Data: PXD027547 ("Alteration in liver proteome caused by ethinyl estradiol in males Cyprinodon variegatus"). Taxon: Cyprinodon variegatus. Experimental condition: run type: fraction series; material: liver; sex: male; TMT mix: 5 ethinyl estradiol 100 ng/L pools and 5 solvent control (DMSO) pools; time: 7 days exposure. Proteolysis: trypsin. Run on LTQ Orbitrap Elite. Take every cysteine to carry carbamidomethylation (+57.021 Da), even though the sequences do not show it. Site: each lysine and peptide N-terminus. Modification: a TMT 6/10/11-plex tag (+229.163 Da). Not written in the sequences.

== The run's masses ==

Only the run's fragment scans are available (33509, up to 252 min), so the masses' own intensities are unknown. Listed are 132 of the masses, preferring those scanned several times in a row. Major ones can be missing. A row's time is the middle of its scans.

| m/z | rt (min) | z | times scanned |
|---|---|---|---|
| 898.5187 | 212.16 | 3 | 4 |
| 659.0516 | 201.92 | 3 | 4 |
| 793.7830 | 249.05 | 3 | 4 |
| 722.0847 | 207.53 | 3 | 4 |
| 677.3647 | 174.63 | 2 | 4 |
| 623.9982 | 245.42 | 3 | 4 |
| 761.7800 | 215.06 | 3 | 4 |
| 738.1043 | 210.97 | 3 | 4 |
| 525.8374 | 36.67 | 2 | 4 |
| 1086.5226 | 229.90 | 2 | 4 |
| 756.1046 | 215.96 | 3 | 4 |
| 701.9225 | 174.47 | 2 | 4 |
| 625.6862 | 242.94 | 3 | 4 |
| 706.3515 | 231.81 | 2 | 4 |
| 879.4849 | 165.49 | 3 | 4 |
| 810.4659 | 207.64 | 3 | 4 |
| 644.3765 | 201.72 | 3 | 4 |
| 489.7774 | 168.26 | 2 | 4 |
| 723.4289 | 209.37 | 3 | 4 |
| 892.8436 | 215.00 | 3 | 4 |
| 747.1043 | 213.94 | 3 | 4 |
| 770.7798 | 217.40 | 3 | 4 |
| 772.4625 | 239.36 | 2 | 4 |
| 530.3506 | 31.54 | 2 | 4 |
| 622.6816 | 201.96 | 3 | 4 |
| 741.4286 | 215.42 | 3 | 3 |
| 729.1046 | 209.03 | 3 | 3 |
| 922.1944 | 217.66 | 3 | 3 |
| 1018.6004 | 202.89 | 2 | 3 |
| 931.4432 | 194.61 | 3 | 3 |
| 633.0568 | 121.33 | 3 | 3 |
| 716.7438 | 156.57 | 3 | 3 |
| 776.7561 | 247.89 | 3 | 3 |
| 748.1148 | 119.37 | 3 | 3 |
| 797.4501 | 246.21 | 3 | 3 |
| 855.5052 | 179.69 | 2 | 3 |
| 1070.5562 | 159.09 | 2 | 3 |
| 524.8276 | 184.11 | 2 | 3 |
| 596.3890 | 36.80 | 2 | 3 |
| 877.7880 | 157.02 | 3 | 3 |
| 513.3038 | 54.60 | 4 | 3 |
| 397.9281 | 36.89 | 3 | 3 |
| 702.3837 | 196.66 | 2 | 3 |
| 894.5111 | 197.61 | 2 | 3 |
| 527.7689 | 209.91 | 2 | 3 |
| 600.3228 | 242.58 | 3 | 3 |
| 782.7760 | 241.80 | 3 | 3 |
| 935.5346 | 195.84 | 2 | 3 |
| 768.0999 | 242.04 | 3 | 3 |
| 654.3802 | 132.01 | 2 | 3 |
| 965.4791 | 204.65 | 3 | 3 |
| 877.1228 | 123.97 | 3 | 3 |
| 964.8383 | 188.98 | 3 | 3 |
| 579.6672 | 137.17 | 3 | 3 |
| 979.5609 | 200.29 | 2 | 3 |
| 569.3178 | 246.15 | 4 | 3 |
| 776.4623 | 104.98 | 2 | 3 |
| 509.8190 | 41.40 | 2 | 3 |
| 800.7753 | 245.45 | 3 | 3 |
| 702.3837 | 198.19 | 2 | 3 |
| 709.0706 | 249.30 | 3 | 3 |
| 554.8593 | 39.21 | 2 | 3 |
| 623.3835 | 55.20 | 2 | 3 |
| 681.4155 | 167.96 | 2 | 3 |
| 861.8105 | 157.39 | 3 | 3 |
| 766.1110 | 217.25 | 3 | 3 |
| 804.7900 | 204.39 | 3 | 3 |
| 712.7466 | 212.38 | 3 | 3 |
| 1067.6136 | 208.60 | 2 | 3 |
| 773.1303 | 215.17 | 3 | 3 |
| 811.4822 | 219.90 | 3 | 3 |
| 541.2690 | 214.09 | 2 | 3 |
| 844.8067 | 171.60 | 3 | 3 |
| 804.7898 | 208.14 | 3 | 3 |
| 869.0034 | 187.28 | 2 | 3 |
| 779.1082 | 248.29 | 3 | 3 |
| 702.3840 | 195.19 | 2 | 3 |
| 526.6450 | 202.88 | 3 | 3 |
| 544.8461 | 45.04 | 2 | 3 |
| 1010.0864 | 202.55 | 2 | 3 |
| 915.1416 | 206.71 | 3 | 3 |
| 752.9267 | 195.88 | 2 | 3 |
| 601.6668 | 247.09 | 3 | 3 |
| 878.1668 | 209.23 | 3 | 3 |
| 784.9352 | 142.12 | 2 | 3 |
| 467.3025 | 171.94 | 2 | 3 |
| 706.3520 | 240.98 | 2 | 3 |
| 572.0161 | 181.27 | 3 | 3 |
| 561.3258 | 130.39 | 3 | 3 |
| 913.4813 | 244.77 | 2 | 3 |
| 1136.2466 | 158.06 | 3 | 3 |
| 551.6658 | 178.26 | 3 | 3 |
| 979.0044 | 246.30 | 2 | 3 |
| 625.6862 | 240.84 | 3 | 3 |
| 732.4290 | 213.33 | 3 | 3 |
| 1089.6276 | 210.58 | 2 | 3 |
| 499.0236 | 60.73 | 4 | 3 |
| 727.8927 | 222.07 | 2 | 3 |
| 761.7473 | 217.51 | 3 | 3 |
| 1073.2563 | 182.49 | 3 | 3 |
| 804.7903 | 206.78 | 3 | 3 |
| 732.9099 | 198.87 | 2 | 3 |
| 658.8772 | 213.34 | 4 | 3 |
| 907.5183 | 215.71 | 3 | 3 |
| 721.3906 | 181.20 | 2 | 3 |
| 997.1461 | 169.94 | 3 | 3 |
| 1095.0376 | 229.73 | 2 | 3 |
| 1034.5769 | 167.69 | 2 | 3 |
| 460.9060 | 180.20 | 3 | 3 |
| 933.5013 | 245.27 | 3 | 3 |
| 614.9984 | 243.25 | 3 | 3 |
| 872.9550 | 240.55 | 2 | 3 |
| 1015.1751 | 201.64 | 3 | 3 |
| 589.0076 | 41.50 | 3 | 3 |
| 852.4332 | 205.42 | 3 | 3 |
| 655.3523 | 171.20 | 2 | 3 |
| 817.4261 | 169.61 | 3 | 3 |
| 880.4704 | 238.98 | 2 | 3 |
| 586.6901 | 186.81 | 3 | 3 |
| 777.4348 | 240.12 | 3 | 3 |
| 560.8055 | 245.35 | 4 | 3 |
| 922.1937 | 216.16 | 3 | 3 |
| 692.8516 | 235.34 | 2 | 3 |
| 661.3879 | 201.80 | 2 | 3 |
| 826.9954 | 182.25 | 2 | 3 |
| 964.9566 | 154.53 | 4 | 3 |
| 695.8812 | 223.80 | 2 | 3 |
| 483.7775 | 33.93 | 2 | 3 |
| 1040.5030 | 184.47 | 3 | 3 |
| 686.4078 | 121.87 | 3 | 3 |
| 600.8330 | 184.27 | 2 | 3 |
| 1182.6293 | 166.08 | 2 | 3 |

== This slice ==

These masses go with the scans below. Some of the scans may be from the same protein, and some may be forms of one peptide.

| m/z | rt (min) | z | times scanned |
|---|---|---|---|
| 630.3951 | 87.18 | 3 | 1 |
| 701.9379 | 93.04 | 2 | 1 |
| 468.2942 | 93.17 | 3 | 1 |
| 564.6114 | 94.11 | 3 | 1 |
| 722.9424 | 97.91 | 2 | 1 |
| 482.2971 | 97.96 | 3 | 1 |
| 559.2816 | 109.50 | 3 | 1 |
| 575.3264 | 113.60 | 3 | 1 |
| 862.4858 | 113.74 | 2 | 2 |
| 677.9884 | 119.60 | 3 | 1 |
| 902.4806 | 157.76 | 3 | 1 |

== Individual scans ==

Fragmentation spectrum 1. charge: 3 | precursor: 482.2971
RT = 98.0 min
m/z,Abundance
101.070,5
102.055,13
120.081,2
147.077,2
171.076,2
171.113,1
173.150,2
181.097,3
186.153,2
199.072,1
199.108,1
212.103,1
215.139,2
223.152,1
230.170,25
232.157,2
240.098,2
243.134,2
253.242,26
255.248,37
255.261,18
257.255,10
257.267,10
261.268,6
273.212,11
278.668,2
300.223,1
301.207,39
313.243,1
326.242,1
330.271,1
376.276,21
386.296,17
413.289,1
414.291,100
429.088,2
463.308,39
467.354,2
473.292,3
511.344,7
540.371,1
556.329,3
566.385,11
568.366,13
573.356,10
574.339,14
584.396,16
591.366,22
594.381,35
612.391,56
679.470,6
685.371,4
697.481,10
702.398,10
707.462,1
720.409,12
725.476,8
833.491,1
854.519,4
Best hit: ALPTLEQSK [very high]
Protein: Hydroxysteroid (11-beta) dehydrogenase 1-like a (A0A3Q2EB19)
Peak assignments:
| m/z | ion |
|---|---|
| 101.070 | imm. Q |
| 102.055 | imm. E |
| 171.113 | internal PT-CO |
| 181.097 | internal PT-H2O |
| 199.108 | internal PT |
| 215.139 | internal TL |
| 223.152 | y2-H2O(2+) |
| 230.170 | intact tag |
| 232.157 | y2(2+) |
| 243.134 | internal LE |
| 273.212 | a1 |
| 301.207 | b1 |
| 376.276 | y1 |
| 386.296 | a2 |
| 414.291 | b2 |
| 463.308 | y2 |
| 511.344 | b3 |
| 573.356 | y3-H2O |
| 574.339 | y3-NH3 |
| 584.396 | a4 |
| 591.366 | y3 |
| 594.381 | b4-H2O |
| 612.391 | b4 |
| 697.481 | a5 |
| 702.398 | y4-H2O |
| 707.462 | b5-H2O |
| 720.409 | y4 |
| 725.476 | b5 |
| 833.491 | y5 |
| 854.519 | b6 |

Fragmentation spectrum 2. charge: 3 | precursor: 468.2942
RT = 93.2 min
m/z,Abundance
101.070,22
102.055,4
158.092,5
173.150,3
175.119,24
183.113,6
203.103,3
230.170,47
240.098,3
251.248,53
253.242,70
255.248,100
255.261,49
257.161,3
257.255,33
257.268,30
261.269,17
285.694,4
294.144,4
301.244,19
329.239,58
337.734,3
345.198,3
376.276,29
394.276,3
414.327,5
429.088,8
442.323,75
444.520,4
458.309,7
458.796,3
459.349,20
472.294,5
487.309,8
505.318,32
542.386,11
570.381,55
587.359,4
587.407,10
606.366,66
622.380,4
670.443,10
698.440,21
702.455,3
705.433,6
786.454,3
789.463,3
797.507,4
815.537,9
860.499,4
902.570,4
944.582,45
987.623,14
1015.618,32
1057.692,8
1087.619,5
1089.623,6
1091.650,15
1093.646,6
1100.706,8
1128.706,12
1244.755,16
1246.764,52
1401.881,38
Best hit: VLQQVTEK [very high]
Protein: Hydroxysteroid (11-beta) dehydrogenase 1-like a (A0A3Q2EB19)
Peak assignments:
| m/z | ion |
|---|---|
| 101.070 | imm. Q |
| 102.055 | imm. E |
| 230.170 | intact tag |
| 301.244 | a1 |
| 329.239 | b1 |
| 376.276 | y1 |
| 414.327 | a2 |
| 442.323 | b2 |
| 487.309 | y2-H2O |
| 505.318 | y2 |
| 542.386 | a3 |
| 570.381 | b3 |
| 606.366 | y3 |
| 670.443 | a4 |
| 698.440 | b4 |
| 705.433 | y4 |
| 797.507 | b5 |
Likely co-fragmented peptide: DKLEALVR/3 at m/z 467.97, with y1 175.119, y4 458.309, b2 702.455, b3 815.537, b4 944.582, b5 1015.618, y7 1057.692, b6 1128.706

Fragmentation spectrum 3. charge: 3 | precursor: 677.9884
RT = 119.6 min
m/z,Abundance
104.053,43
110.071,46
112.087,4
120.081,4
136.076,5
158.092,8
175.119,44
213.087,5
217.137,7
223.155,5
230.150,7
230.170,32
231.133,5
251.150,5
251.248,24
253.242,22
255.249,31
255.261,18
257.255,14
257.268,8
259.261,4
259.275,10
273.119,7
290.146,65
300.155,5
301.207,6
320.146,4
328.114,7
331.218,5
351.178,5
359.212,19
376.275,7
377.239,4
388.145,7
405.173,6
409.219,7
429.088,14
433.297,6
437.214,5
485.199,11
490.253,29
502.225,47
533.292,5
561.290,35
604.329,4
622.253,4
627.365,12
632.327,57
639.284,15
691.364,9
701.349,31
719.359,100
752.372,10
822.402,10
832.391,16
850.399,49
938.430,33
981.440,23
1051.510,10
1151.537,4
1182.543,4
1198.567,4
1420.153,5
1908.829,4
Best hit: EMAASMMIGELHPDDR [very high]
Protein: Cytochrome b5 (A0A3Q2CMW9)
Peak assignments:
| m/z | ion |
|---|---|
| 104.053 | imm. M |
| 110.071 | imm. H |
| 112.087 | imm. R-NH3 |
| 158.092 | y1-NH3 |
| 175.119 | y1 |
| 213.087 | internal PD |
| 223.155 | internal LH-CO |
| 230.170 | intact tag |
| 251.150 | internal LH |
| 273.119 | y2-NH3 |
| 290.146 | y2 |
| 300.155 | internal IGE |
| 320.146 | y5(2+) |
| 328.114 | internal PDD |
| 331.218 | a1 |
| 359.212 | b1 |
| 388.145 | y3-NH3 |
| 405.173 | y3 |
| 437.214 | internal GELH |
| 485.199 | y4-NH3 |
| 490.253 | b2 |
| 502.225 | y4 |
| 533.292 | a3 |
| 561.290 | b3 |
| 604.329 | a4 |
| 622.253 | y5-NH3 |
| 632.327 | b4 |
| 639.284 | y5 |
| 691.364 | a5 |
| 701.349 | b5-H2O |
| 719.359 | b5 |
| 752.372 | y6 |
| 822.402 | a6 |
| 832.391 | b6-H2O |
| 850.399 | b6 |
| 938.430 | y8 |
| 981.440 | b7 |
| 1051.510 | y9 |
| 1151.537 | b9 |

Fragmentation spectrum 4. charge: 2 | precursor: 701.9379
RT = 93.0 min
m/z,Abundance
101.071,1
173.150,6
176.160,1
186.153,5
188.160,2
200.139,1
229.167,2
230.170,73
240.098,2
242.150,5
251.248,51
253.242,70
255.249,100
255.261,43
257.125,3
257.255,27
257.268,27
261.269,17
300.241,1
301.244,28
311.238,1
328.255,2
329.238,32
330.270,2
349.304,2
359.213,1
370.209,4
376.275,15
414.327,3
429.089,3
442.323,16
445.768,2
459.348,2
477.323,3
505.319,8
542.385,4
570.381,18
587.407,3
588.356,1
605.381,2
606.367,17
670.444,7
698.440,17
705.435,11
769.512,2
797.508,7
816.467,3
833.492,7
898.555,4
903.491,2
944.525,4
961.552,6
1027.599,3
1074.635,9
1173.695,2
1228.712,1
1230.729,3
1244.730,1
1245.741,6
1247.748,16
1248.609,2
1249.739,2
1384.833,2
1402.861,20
The same neutral mass as scan 2, at another charge and at about the same time. Recurring here: scan 2's b2, b3, b4, b5, y1, y2, y3 and y4.
Best hit: VLQQVTEK [very high]
Protein: Hydroxysteroid (11-beta) dehydrogenase 1-like a (A0A3Q2EB19)
Peak assignments:
| m/z | ion |
|---|---|
| 101.071 | imm. Q |
| 230.170 | intact tag |
| 301.244 | a1 |
| 329.238 | b1 |
| 370.209 | internal LQQ |
| 376.275 | y1 |
| 414.327 | a2 |
| 442.323 | b2 |
| 505.319 | y2 |
| 542.385 | a3 |
| 570.381 | b3 |
| 588.356 | y3-H2O |
| 606.367 | y3 |
| 670.444 | a4 |
| 698.440 | b4 |
| 705.435 | y4 |
| 769.512 | a5 |
| 797.508 | b5 |
| 816.467 | y5-NH3 |
| 833.492 | y5 |
| 898.555 | b6 |
| 944.525 | y6-NH3 |
| 961.552 | y6 |
| 1027.599 | b7 |
| 1074.635 | y7 |
| 1402.861 | precursor |

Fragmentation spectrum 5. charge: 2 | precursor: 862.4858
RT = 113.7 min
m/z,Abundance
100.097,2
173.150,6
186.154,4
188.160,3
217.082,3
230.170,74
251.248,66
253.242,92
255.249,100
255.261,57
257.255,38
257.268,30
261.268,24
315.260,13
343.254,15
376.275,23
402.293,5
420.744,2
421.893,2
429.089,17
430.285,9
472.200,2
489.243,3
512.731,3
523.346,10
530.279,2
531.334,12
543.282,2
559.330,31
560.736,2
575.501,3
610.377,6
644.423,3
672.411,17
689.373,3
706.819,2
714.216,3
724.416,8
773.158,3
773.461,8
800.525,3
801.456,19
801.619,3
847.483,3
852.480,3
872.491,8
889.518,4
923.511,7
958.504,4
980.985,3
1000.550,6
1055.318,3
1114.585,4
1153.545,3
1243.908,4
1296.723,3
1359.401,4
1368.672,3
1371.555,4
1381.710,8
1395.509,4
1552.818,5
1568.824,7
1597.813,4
Best hit: LSEIEAQNSFK [very high]
Protein: Cytochrome b5 (A0A3Q2CMW9)
Peak assignments:
| m/z | ion |
|---|---|
| 230.170 | intact tag |
| 315.260 | a1 |
| 343.254 | b1 |
| 376.275 | y1 |
| 402.293 | a2 |
| 430.285 | b2 |
| 523.346 | y2 |
| 531.334 | a3 |
| 559.330 | b3 |
| 610.377 | y3 |
| 672.411 | b4 |
| 724.416 | y4 |
| 773.461 | a5 |
| 801.456 | b5 |
| 852.480 | y5 |
| 872.491 | b6 |
| 923.511 | y6 |
| 1000.550 | b7 |
| 1114.585 | b8 |
| 1381.710 | y10 |

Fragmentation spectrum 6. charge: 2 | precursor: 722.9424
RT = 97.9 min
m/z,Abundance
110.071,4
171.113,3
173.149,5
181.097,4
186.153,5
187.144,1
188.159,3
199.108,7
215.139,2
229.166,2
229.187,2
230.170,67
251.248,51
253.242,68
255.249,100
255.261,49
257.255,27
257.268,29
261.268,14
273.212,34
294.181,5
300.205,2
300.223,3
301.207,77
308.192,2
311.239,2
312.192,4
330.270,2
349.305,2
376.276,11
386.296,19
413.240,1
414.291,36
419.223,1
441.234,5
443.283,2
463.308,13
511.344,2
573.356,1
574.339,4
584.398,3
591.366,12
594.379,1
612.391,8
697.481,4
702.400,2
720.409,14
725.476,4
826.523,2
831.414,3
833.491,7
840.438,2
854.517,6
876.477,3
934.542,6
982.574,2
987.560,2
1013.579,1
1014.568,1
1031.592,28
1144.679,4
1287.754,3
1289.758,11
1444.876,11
Same neutral mass as scan 1, at another charge and at about the same time. The peaks in common include scan 1's b4, b5, b6, y1, y2, y3, y4 and y5.
Best hit: ALPTLEQSK [very high]
Protein: Hydroxysteroid (11-beta) dehydrogenase 1-like a (A0A3Q2EB19)
Peak assignments:
| m/z | ion |
|---|---|
| 230.170 | intact tag |
| 273.212 | a1 |
| 294.181 | internal LPT-H2O |
| 301.207 | b1 |
| 312.192 | internal LPT |
| 376.276 | y1 |
| 386.296 | a2 |
| 414.291 | b2 |
| 441.234 | internal PTLE |
| 463.308 | y2 |
| 511.344 | b3 |
| 573.356 | y3-H2O |
| 574.339 | y3-NH3 |
| 584.398 | a4 |
| 591.366 | y3 |
| 594.379 | b4-H2O |
| 612.391 | b4 |
| 697.481 | a5 |
| 702.400 | y4-H2O |
| 720.409 | y4 |
| 725.476 | b5 |
| 826.523 | a6 |
| 833.491 | y5 |
| 854.517 | b6 |
| 934.542 | y6 |
| 982.574 | b7 |
| 1013.579 | y7-H2O |
| 1014.568 | y7-NH3 |
| 1031.592 | y7 |
| 1144.679 | y8 |
| 1444.876 | precursor |

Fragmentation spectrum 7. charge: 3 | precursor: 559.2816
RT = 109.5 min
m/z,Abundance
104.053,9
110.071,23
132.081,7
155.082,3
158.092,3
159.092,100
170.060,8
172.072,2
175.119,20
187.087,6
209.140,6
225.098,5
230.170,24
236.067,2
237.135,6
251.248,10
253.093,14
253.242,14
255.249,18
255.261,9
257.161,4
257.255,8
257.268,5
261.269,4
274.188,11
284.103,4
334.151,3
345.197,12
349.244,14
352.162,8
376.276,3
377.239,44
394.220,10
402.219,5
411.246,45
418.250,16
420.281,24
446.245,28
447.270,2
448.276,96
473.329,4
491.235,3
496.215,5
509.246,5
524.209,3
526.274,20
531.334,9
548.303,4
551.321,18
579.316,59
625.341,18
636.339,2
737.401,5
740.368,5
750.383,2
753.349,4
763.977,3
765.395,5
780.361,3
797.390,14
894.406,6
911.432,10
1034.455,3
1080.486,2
Best hit: FAMWNGDVDHVR [very high]
Protein: Hydroxysteroid (11-beta) dehydrogenase 1-like a (A0A3Q2EB19)
Peak assignments:
| m/z | ion |
|---|---|
| 104.053 | imm. M |
| 110.071 | imm. H |
| 158.092 | y1-NH3 |
| 159.092 | imm. W |
| 172.072 | internal NG |
| 175.119 | y1 |
| 209.140 | internal HV-CO |
| 225.098 | internal DH-CO |
| 230.170 | intact tag |
| 237.135 | internal HV |
| 253.093 | internal DH |
| 257.161 | y2-NH3 |
| 274.188 | y2 |
| 349.244 | a1 |
| 352.162 | internal VDH |
| 377.239 | b1 |
| 394.220 | y3-NH3 |
| 411.246 | y3 |
| 420.281 | a2 |
| 448.276 | b2 |
| 509.246 | y4-NH3 |
| 526.274 | y4 |
| 551.321 | a3 |
| 579.316 | b3 |
| 625.341 | y5 |
| 737.401 | a4 |
| 740.368 | y6 |
| 765.395 | b4 |
| 780.361 | y7-NH3 |
| 797.390 | y7 |
| 894.406 | y8-NH3 |
| 911.432 | y8 |
| 1034.455 | b7-NH3 |
| 1080.486 | y9-NH3 |

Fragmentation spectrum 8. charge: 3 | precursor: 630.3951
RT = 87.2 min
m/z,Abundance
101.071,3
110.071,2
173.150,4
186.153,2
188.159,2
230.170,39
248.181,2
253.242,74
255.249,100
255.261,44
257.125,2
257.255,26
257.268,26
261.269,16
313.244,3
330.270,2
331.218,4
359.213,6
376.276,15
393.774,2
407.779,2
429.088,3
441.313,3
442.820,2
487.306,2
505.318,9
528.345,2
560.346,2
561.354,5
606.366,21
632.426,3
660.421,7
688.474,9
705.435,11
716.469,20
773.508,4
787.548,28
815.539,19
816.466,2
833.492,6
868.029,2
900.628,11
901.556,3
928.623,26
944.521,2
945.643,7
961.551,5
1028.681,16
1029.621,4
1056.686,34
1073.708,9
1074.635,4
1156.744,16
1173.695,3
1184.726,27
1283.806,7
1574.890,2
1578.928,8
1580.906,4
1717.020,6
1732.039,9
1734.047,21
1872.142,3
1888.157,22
Against scan 4, this peptide measures about 486.30 Da heavier. Shared peaks include scan 4's y1, y2, y3, y4, y5, y6 and y7. Moved by the same mass: scan 4's b1 to 815.539 (b3 here), b2 to 928.623 (b4 here), b3 to 1056.686 (b5 here), b5 to 1283.806 (b7 here).
Best hit: EKVLQQVTEK [very high]
Protein: Hydroxysteroid (11-beta) dehydrogenase 1-like a (A0A3Q2EB19)
Peak assignments:
| m/z | ion |
|---|---|
| 101.071 | imm. Q |
| 230.170 | intact tag |
| 331.218 | a1 |
| 359.213 | b1 |
| 376.276 | y1 |
| 487.306 | y2-H2O |
| 505.318 | y2 |
| 606.366 | y3 |
| 688.474 | a2 |
| 705.435 | y4 |
| 716.469 | b2 |
| 787.548 | a3 |
| 815.539 | b3 |
| 816.466 | y5-NH3 |
| 833.492 | y5 |
| 900.628 | a4 |
| 928.623 | b4 |
| 944.521 | y6-NH3 |
| 961.551 | y6 |
| 1028.681 | a5 |
| 1056.686 | b5 |
| 1074.635 | y7 |
| 1173.695 | y8 |
| 1283.806 | b7 |

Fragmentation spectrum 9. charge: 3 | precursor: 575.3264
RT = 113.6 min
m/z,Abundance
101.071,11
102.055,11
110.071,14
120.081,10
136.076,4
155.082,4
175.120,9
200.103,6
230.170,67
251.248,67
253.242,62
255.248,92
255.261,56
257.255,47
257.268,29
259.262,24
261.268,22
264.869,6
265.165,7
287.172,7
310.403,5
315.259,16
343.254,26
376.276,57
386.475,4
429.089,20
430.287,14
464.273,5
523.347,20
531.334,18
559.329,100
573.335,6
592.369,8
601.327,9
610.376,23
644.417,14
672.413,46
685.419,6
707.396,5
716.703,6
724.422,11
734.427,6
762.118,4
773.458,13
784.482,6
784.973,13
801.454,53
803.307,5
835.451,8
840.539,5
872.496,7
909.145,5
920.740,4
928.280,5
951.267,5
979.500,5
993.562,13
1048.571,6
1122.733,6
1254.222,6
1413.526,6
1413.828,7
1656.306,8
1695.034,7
The same neutral mass as scan 5, in a different charge state and at about the same time. The peaks in common include that scan's b3, b4, b5, b6, y1, y2, y3 and y4.
Best hit: LSEIEAQNSFK [very high]
Protein: Cytochrome b5 (A0A3Q2CMW9)
Peak assignments:
| m/z | ion |
|---|---|
| 101.071 | imm. Q |
| 102.055 | imm. E |
| 120.081 | imm. F |
| 230.170 | intact tag |
| 315.259 | a1 |
| 343.254 | b1 |
| 376.276 | y1 |
| 430.287 | b2 |
| 523.347 | y2 |
| 531.334 | a3 |
| 559.329 | b3 |
| 592.369 | y3-H2O |
| 610.376 | y3 |
| 644.417 | a4 |
| 672.413 | b4 |
| 707.396 | y4-NH3 |
| 724.422 | y4 |
| 773.458 | a5 |
| 801.454 | b5 |
| 835.451 | y5-NH3 |
| 872.496 | b6 |

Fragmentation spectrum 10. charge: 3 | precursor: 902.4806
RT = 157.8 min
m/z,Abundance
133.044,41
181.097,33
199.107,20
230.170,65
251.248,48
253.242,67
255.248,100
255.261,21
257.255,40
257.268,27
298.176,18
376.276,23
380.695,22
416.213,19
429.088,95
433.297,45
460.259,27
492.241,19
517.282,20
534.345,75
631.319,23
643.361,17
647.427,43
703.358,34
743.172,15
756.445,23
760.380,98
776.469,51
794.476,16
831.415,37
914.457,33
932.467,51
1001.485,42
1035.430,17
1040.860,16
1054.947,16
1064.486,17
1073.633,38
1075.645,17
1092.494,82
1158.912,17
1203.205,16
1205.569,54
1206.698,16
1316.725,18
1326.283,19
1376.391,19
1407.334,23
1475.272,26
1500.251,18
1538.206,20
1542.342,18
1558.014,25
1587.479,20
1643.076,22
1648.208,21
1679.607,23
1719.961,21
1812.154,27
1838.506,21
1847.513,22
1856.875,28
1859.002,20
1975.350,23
Best hit: TEGWGATCLLAGGEPTVELTGK [very high]
Protein: Glycerate kinase (A0A3Q2CIU7)
Peak assignments:
| m/z | ion |
|---|---|
| 133.044 | imm. C(cam) |
| 230.170 | intact tag |
| 298.176 | internal PTV |
| 376.276 | y1 |
| 433.297 | y2 |
| 460.259 | b2 |
| 517.282 | b3 |
| 534.345 | y3 |
| 647.427 | y4 |
| 703.358 | b4 |
| 760.380 | b5 |
| 776.469 | y5 |
| 831.415 | b6 |
| 914.457 | b7-H2O |
| 932.467 | b7 |
| 1073.633 | y8 |
| 1092.494 | b8 |
| 1205.569 | b9 |
| 1316.725 | y11 |

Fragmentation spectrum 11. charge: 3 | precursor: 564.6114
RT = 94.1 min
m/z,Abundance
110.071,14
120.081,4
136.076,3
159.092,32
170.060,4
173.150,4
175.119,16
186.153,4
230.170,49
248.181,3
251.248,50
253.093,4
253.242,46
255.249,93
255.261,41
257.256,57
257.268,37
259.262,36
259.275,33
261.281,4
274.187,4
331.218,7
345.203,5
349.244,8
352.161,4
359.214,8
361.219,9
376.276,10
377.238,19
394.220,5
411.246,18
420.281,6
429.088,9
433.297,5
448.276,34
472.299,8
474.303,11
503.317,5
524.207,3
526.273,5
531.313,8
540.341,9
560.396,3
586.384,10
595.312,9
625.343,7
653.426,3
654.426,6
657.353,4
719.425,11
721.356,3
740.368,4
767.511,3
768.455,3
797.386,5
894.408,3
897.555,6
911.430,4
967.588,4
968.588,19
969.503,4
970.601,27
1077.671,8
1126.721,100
Against scan 7, the neutral mass is about 15.99 Da heavier. Recurring here: that scan's y1, y2, y3, y4, y5, y6, y7 and y8. Moved by the same mass: scan 7's b3 to 595.312.
Best hit: FAM[+15.9949]WNGDVDHVR [very high]
Protein: Hydroxysteroid (11-beta) dehydrogenase 1-like a (A0A3Q2EB19)
Peak assignments:
| m/z | ion |
|---|---|
| 110.071 | imm. H |
| 120.081 | imm. F |
| 159.092 | imm. W |
| 175.119 | y1 |
| 230.170 | intact tag |
| 274.187 | y2 |
| 349.244 | a1 |
| 352.161 | internal VDH |
| 377.238 | b1 |
| 394.220 | y3-NH3 |
| 411.246 | y3 |
| 420.281 | a2 |
| 448.276 | b2 |
| 526.273 | y4 |
| 531.313 | b3-CH4SO |
| 595.312 | b3 |
| 625.343 | y5 |
| 740.368 | y6 |
| 797.386 | y7 |
| 894.408 | y8-NH3 |
| 911.430 | y8 |

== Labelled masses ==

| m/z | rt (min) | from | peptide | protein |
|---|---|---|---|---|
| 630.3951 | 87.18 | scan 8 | EKVLQQVTEK | Hydroxysteroid (11-beta) dehydrogenase 1-like a (A0A3Q2EB19) |
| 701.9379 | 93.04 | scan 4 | VLQQVTEK | Hydroxysteroid (11-beta) dehydrogenase 1-like a (A0A3Q2EB19) |
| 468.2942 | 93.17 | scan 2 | VLQQVTEK | Hydroxysteroid (11-beta) dehydrogenase 1-like a (A0A3Q2EB19) |
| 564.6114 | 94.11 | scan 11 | FAM[+15.9949]WNGDVDHVR | Hydroxysteroid (11-beta) dehydrogenase 1-like a (A0A3Q2EB19) |
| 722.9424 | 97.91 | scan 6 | ALPTLEQSK | Hydroxysteroid (11-beta) dehydrogenase 1-like a (A0A3Q2EB19) |
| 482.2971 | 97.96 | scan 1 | ALPTLEQSK | Hydroxysteroid (11-beta) dehydrogenase 1-like a (A0A3Q2EB19) |
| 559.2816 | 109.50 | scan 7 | FAMWNGDVDHVR | Hydroxysteroid (11-beta) dehydrogenase 1-like a (A0A3Q2EB19) |
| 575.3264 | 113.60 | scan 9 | LSEIEAQNSFK | Cytochrome b5 (A0A3Q2CMW9) |
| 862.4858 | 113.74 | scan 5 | LSEIEAQNSFK | Cytochrome b5 (A0A3Q2CMW9) |
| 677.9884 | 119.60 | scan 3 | EMAASMMIGELHPDDR | Cytochrome b5 (A0A3Q2CMW9) |
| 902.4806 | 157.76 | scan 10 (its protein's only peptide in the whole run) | TEGWGATCLLAGGEPTVELTGK | Glycerate kinase (A0A3Q2CIU7) (rests on one peptide) |

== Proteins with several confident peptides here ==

- Scans 1, 2, 4, 6, 7, 8 and 11: 4 peptides of Hydroxysteroid (11-beta) dehydrogenase 1-like a (A0A3Q2EB19). These scans cover residues 67-76, 125-136 and 153-161 of its 287 residues.
- Scans 3, 5 and 9: 2 peptides of Cytochrome b5 (A0A3Q2CMW9). These scans cover residues 17-27 and 77-92 of its 137 residues.